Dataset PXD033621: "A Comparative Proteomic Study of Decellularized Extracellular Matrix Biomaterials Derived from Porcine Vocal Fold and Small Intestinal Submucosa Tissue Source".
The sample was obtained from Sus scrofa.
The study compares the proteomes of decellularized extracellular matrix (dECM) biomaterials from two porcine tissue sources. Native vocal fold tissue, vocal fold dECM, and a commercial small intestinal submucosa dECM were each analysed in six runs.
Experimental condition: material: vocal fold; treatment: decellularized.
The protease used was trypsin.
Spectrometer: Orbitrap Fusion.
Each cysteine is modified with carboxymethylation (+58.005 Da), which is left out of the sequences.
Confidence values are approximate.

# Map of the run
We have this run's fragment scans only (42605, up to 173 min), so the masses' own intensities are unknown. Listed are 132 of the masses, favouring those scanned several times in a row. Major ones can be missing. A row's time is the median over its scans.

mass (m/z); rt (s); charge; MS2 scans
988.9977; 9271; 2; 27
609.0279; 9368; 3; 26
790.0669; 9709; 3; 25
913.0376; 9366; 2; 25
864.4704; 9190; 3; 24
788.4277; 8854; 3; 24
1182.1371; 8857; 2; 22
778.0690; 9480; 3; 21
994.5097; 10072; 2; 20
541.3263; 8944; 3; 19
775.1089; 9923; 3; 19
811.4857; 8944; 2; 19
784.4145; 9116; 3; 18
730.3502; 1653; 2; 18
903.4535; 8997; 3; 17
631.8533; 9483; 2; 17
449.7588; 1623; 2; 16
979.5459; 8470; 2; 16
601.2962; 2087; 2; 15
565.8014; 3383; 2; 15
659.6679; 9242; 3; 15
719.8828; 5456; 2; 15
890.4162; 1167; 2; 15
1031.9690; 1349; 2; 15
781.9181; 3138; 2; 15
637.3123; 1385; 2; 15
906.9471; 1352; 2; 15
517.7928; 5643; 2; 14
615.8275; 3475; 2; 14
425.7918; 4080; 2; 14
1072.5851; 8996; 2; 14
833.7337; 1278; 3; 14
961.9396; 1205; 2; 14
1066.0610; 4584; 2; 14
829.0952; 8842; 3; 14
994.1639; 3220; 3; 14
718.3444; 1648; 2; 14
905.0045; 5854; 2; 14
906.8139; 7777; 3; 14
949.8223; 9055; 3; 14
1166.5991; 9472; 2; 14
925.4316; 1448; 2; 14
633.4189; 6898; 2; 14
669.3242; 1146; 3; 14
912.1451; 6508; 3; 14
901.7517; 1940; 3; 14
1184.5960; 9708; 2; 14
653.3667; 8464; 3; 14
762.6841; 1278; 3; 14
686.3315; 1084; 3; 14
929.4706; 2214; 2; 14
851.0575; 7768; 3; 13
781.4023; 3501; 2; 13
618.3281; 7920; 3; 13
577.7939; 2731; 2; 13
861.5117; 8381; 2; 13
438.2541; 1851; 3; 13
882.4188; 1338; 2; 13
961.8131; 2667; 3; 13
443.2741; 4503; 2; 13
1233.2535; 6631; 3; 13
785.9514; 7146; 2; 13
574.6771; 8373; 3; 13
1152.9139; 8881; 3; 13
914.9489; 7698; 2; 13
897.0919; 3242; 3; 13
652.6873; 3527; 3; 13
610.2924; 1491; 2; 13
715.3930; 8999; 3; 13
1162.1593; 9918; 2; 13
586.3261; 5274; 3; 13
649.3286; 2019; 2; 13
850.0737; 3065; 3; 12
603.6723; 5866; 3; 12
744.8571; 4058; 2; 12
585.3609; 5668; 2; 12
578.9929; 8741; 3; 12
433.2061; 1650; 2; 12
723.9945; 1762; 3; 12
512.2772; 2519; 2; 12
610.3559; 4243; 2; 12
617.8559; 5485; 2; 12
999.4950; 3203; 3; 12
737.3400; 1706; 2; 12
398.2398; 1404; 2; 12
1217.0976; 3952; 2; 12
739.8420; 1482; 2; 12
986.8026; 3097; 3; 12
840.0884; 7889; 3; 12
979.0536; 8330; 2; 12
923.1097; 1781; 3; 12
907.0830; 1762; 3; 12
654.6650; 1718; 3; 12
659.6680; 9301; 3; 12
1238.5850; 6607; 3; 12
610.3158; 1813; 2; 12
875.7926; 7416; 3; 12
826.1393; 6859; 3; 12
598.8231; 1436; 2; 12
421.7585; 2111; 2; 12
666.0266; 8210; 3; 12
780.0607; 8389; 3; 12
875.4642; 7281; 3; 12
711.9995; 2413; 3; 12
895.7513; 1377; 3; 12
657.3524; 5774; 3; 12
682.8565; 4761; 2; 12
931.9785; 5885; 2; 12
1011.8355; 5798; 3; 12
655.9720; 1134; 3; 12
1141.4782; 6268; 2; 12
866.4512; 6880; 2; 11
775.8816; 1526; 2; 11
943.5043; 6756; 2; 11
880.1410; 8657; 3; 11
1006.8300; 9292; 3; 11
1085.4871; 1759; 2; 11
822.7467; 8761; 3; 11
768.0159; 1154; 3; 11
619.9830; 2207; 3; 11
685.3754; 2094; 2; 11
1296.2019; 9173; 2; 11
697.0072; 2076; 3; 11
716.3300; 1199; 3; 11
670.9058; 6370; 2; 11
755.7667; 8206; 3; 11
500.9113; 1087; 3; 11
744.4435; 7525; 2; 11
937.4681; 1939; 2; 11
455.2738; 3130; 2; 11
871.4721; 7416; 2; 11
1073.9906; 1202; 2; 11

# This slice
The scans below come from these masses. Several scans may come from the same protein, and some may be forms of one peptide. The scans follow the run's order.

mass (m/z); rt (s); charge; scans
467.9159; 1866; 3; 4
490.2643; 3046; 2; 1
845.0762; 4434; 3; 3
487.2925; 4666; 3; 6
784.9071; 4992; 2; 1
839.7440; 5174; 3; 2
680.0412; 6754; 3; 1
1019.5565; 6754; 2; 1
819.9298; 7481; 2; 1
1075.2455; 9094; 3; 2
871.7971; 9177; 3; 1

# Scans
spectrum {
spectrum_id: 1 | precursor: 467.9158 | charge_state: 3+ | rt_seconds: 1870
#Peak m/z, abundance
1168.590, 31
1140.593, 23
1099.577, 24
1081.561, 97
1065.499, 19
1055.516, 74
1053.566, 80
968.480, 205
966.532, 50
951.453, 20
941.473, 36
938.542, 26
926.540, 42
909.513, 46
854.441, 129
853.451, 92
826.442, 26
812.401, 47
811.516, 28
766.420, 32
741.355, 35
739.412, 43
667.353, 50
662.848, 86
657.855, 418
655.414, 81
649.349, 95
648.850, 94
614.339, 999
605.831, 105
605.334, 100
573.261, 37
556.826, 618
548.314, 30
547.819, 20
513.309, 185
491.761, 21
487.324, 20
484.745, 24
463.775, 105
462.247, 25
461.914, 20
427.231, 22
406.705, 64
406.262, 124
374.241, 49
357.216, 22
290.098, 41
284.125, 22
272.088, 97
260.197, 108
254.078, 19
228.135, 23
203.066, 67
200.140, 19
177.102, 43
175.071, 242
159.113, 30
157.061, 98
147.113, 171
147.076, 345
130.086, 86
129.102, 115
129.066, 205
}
Peptide: SSDSVDRPALNLK (99%)
From: Collagen alpha-3(VI) chain (COL6A3, A0A8D0XST9)
Assignments:
129.102  y1-H2O
130.086  y1-NH3
147.076  a2
147.113  y1
157.061  b2-H2O
175.071  b2
200.140  int LN-CO
203.066  int SD
228.135  int LN
260.197  y2
272.088  b3-H2O
290.098  b3
357.216  y3-NH3
374.241  y3
406.262  y7++
461.914  precursor-H2O+++
462.247  precursor-H2O+++ M+1
463.775  y8++
487.324  y4
513.309  y9++
547.819  y10-H2O++
548.314  y10-NH3++
556.826  y10++
605.334  y11-H2O++
605.831  y11-NH3++
614.339  y11++
648.850  y12-H2O++
649.349  y12-H2O++ M+1
655.414  y6
657.855  y12++
811.516  y7
909.513  y8-NH3
926.540  y8

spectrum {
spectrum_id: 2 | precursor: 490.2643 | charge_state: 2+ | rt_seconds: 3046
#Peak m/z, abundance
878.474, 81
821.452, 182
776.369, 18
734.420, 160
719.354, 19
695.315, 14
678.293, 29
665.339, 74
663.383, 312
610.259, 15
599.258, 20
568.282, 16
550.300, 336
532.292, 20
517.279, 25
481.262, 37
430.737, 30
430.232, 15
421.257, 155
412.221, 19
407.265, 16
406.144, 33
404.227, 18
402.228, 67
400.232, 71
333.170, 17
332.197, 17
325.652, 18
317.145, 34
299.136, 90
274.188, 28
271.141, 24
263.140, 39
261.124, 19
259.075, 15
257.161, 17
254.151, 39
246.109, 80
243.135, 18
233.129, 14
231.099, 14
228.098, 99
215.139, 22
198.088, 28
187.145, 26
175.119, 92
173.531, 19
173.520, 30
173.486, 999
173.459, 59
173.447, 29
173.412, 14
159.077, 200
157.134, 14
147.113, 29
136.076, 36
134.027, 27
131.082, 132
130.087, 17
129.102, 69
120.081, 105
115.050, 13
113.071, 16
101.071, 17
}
Peptide: TGSALEFVR (99%)
From: Collagen alpha-3(VI) chain (COL6A3, A0A8D0XST9)
Assignments:
120.081  imm(F)
131.082  a2
159.077  b2
175.119  y1
215.139  int LE-CO
228.098  b3-H2O
243.135  int LE
246.109  b3
257.161  y2-NH3
274.188  y2
299.136  b4-H2O
317.145  b4
332.197  y5++
402.228  y7-H2O++
404.227  y3-NH3
412.221  b5-H2O
421.257  y3
430.232  b5
430.737  y8-H2O++
481.262  precursor-H2O++
532.292  y4-H2O
550.300  y4
663.383  y5
734.420  y6
821.452  y7
878.474  y8

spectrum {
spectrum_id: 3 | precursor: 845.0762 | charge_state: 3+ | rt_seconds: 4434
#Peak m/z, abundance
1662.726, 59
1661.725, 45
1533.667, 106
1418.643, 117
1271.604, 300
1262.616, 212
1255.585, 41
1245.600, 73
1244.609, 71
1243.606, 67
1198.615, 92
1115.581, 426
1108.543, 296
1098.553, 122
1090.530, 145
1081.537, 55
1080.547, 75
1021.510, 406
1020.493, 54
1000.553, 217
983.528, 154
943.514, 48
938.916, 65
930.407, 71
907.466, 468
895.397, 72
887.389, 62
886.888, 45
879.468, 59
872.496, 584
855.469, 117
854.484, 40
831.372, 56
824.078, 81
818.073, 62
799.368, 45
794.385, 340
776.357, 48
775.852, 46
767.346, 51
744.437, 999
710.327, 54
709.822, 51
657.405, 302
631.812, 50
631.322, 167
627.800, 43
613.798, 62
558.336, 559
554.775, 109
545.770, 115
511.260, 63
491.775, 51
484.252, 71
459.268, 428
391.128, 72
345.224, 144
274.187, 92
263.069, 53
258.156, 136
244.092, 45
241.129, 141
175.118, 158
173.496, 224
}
Peptide: TRPEFYLNSYM(+15.99)DQQSVVNAVR (99%)
From: Collagen alpha-3(VI) chain (COL6A3, A0A8D0XST9)
Assignments:
175.118  y1
241.129  b2-NH3
244.092  int DQ
258.156  b2
263.069  int M(+15.99)D
274.187  y2
345.224  y3
391.128  int M(+15.99)DQ
459.268  y4
484.252  b4
491.775  y9-H2O++
511.260  b8++
545.770  b9-H2O++
554.775  b9++
558.336  y5
631.322  b5
631.812  y11++
657.405  y6
709.822  b11++
710.327  b11++ M+1
744.437  y7
767.346  b12++
794.385  b6
831.372  b13++
854.484  y8-H2O
855.469  y8-NH3
872.496  y8
879.468  a7
886.888  b14-NH3++
887.389  b14-NH3++ M+1
895.397  b14++
907.466  b7
930.407  b15-NH3++
938.916  b15++
983.528  y9-NH3
1000.553  y9
1021.510  b8
1080.547  a9
1090.530  b9-H2O
1098.553  y10-NH3
1108.543  b9
1115.581  y10
1198.615  y11-CH4SO
1243.606  a10
1244.609  y11-H2O
1245.600  y11-NH3
1262.616  y11
1271.604  b10
1418.643  b11
1533.667  b12
1661.725  b13
1662.726  b13 M+1

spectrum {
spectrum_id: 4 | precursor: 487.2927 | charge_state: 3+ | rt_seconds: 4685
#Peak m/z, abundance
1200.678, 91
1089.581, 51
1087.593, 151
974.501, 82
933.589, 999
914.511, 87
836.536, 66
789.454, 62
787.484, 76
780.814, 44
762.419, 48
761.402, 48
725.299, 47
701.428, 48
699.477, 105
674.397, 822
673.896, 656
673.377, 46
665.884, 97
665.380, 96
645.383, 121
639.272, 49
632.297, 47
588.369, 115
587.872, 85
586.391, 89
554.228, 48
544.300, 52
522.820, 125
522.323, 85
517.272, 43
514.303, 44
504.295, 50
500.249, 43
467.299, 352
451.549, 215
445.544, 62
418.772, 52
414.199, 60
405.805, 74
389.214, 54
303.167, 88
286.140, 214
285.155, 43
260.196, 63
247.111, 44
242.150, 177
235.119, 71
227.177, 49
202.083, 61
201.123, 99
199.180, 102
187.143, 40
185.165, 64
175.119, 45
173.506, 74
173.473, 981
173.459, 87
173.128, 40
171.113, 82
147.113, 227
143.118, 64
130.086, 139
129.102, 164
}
Peptide: IGDLQPHIVNLLK (99%)
From: Collagen alpha-3(VI) chain (COL6A3, A0A8D0XST9)
Assignments:
129.102  y1-H2O
130.086  y1-NH3
143.118  a2
147.113  y1
171.113  b2
187.143  y3++
199.180  int LL-CO
227.177  int LL
235.119  int PH
242.150  int LQ
260.196  y2
286.140  b3
414.199  int GDLQ
418.772  y7++
467.299  y8++
522.820  y9-NH3++
544.300  b10++
586.391  y5
587.872  y10++
588.369  y10++ M+1
645.383  y11++
665.380  y12-NH3++
665.884  y12-NH3++ M+1
673.896  y12++
674.397  int PHIVNL
699.477  y6
761.402  b7
836.536  y7
933.589  y8
1087.593  b10
1200.678  b11

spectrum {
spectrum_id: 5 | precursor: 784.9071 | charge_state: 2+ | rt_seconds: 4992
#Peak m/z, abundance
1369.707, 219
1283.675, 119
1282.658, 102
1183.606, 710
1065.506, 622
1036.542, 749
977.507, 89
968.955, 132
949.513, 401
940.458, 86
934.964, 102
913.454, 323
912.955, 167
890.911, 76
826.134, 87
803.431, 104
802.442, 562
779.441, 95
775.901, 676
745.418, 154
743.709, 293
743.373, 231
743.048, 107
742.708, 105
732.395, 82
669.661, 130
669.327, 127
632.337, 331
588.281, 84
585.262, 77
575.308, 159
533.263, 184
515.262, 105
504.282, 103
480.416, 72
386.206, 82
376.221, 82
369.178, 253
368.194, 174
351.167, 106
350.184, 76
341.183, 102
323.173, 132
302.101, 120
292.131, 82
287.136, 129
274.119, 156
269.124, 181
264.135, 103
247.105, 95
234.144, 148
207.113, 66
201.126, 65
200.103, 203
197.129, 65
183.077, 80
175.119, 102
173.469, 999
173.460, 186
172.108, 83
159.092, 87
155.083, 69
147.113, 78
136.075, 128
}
Peptide: QASVFSFGLGAQAASK (99%)
From: Collagen alpha-3(VI) chain (COL6A3, A0A8D0XST9)
Assignments:
147.113  y1
172.108  a2
183.077  b2-NH3
200.103  b2
234.144  y2
269.124  b3-H2O
274.119  int SFG-H2O
287.136  b3
292.131  int SFG
368.194  b4-H2O
369.178  b4-NH3
376.221  y4
386.206  b4
504.282  y5
515.262  b5-H2O
533.263  b5
575.308  y6
632.337  y7
745.418  y8
775.901  precursor-H2O++
802.442  y9
949.513  y10
1036.542  y11
1183.606  y12
1282.658  y13
1369.707  y14

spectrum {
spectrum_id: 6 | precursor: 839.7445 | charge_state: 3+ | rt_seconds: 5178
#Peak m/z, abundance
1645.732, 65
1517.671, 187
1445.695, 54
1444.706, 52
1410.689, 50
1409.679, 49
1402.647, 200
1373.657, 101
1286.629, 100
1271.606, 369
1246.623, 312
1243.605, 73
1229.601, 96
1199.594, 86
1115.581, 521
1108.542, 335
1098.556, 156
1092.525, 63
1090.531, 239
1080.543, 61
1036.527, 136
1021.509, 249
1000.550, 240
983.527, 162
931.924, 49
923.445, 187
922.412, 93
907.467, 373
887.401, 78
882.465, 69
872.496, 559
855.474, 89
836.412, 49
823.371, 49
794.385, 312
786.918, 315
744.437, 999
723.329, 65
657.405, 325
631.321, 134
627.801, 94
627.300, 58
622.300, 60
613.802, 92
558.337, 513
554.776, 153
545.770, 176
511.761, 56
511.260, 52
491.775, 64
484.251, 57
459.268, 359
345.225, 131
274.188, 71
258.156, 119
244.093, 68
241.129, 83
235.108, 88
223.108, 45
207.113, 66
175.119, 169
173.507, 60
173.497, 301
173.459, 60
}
Against scan 3, the neutral mass is about 16.00 Da lighter. Recurring here: that scan's y3, y4, y5, y6, y7, y8, y9 and y10. Moved by the same mass, divided by the ion's charge: scan 3's b11 to 1402.647, b12 to 1517.671, b13 to 1645.732, b13++ to 823.371, b14++ to 887.401.
Peptide: TRPEFYLNSYMDQQSVVNAVR (99%)
From: Collagen alpha-3(VI) chain (COL6A3, A0A8D0XST9)
Assignments:
175.119  y1
241.129  b2-NH3
244.093  int DQ
258.156  b2
274.188  y2
345.225  y3
459.268  y4
484.251  b4
491.775  y9-H2O++
511.260  b8++
511.761  b8++ M+1
545.770  b9-H2O++
554.776  b9++
558.337  y5
627.300  b10-H2O++
631.321  b5
657.405  y6
744.437  y7
794.385  b6
823.371  b13++
855.474  y8-NH3
872.496  y8
887.401  b14++
907.467  b7
983.527  y9-NH3
1000.550  y9
1021.509  b8
1080.543  a9
1090.531  b9-H2O
1098.556  y10-NH3
1108.542  b9
1115.581  y10
1199.594  y20-H2O++
1229.601  y11-NH3
1243.605  a10
1246.623  y11
1271.606  b10
1402.647  b11
1409.679  y12
1410.689  y12 M+1
1517.671  b12
1645.732  b13

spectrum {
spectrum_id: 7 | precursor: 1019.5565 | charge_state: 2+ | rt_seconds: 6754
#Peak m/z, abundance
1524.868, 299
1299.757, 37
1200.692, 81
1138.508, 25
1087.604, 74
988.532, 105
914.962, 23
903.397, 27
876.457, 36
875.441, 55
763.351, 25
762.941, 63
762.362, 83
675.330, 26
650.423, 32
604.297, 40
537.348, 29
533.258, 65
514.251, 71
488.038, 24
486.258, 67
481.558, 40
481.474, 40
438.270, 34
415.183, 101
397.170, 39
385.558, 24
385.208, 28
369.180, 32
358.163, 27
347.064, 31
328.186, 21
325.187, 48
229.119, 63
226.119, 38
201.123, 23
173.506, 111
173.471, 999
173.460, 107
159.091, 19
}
Peptide: VEEGVPQVLVLISAAPSSDK (99%)
From: Collagen alpha-3(VI) chain (COL6A3, A0A8D0XST9)
Assignments:
201.123  a2
226.119  int PQ
229.119  b2
325.187  int VPQ
358.163  b3
397.170  b4-H2O
415.183  b4
438.270  int PQVL
486.258  y10-NH3++
514.251  b5
533.258  y5
604.297  y6
650.423  int PQVLVL
675.330  y7
762.362  y8
762.941  y15++
875.441  y9
988.532  y10
1087.604  y11
1200.692  y12
1299.757  y13
1524.868  y15

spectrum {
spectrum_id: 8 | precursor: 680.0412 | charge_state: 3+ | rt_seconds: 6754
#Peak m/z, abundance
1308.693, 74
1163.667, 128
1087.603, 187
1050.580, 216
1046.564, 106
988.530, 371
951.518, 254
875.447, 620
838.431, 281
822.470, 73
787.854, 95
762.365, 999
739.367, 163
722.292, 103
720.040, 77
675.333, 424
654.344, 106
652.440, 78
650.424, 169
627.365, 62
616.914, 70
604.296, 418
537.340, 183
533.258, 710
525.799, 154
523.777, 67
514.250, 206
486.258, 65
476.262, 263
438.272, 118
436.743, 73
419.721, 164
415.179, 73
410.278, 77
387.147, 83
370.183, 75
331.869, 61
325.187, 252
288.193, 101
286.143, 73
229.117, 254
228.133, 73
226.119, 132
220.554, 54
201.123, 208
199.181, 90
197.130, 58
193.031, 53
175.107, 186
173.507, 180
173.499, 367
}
Same neutral mass as scan 7, at another charge and at about the same time. The peaks in common include that scan's b5, y5, y6, y7, y8, y9, y10 and y11.
Peptide: VEEGVPQVLVLISAAPSSDK (99%)
From: Collagen alpha-3(VI) chain (COL6A3, A0A8D0XST9)
Assignments:
197.130  int VP
201.123  a2
226.119  int PQ
228.133  int QV
229.117  b2
286.143  int EGV
325.187  int VPQ
415.179  b4
438.272  int PQVL
486.258  y10-NH3++
514.250  b5
533.258  y5
537.340  int PQVLV
604.296  y6
650.424  int PQVLVL
675.333  y7
739.367  b7
762.365  y8
838.431  b8
875.447  y9
951.518  b9
988.530  y10
1050.580  b10
1087.603  y11
1163.667  b11

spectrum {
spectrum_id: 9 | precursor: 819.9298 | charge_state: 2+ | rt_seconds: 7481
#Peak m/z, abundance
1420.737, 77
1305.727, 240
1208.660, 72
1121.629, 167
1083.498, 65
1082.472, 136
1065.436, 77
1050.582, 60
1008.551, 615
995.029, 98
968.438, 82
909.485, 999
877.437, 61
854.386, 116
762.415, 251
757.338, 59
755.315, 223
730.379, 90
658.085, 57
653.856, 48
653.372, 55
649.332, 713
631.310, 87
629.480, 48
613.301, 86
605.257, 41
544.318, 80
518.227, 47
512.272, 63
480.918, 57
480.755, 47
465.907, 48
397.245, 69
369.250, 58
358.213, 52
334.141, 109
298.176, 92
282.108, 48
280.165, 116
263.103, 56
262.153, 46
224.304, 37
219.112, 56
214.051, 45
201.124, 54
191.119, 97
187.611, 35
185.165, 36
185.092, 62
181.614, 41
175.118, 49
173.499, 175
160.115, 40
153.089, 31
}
Peptide: AFDPSLVFIPTEFR (99%)
From: Collagen alpha-3(VI) chain (COL6A3, A0A8D0XST9)
Assignments:
175.118  y1
185.092  int PS
191.119  a2
201.124  int SL
219.112  b2
263.103  int FD
280.165  int PSL-H2O
298.176  int PSL
334.141  b3
358.213  int FIP
397.245  int PSLV
518.227  b5
544.318  int PSLVF
613.301  b6-H2O
631.310  b6
649.332  y5
653.372  y11++
730.379  b7
762.415  y6
877.437  b8
909.485  y7
1008.551  y8
1121.629  y9
1208.660  y10
1305.727  y11
1420.737  y12

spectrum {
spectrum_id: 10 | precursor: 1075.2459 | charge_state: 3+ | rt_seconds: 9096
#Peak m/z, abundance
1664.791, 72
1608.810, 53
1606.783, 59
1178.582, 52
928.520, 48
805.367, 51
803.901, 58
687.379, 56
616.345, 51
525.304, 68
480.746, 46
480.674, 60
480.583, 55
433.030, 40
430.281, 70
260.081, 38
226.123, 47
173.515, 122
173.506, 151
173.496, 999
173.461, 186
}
Peptide: IQEQVPQLLLLLTAGPSEDSYLQAAN(+0.98)ALAR (60%); alternatively anything else (40%)
From: Collagen alpha-3(VI) chain (COL6A3, A0A8D0XST9), if the peptide is right
Assignments:
430.281  y4
616.345  y6
687.379  y7
803.901  y15++
928.520  y9
1606.783  y15

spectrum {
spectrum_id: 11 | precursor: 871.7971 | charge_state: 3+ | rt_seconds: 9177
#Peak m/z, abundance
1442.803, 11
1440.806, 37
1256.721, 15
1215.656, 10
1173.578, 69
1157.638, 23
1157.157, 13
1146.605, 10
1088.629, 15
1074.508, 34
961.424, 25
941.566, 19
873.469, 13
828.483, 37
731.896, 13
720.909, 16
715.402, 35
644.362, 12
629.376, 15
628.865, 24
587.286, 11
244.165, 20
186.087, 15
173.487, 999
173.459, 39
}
Peptide: NADPGELELIVPSPAFILAAESLPK with a sodium ion in place of a proton (+21.982 Da); the site is not settled (90%)
From: Collagen alpha-3(VI) chain (COL6A3, A0A8D0XST9)
Assignments:
186.087  b2
244.165  y2
628.865  y12++
644.362  y6
715.402  y7
720.909  y14++
828.483  y8
941.566  y9
961.424  b9
1074.508  b10
1088.629  y10
1173.578  b11
1256.721  y12
1440.806  y14

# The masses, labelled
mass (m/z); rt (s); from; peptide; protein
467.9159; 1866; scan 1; SSDSVDRPALNLK; COL6A3
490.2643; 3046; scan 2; TGSALEFVR; COL6A3
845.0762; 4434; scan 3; TRPEFYLNSYM(+15.99)DQQSVVNAVR; COL6A3
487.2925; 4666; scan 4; IGDLQPHIVNLLK; COL6A3
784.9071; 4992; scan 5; QASVFSFGLGAQAASK; COL6A3
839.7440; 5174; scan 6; TRPEFYLNSYMDQQSVVNAVR; COL6A3
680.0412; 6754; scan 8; VEEGVPQVLVLISAAPSSDK; COL6A3
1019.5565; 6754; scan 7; VEEGVPQVLVLISAAPSSDK; COL6A3
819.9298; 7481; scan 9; AFDPSLVFIPTEFR; COL6A3
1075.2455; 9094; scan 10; IQEQVPQLLLLLTAGPSEDSYLQAAN(+0.98)ALAR (uncertain); COL6A3, if the peptide is right
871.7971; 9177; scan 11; NADPGELELIVPSPAFILAAESLPK with a sodium ion in place of a proton (+21.982 Da) (unlocalised); COL6A3

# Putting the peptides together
- Scans 1, 2, 3, 4, 5, 6, 7, 8, 9 and 11: 8 peptides of Collagen alpha-3(VI) chain (COL6A3, A0A8D0XST9). These scans cover residues 341-360, 370-385, 524-532, 595-608, 951-963, 976-1013 and 1075-1095 of its 3191 residues. Scan 10 may belong here too.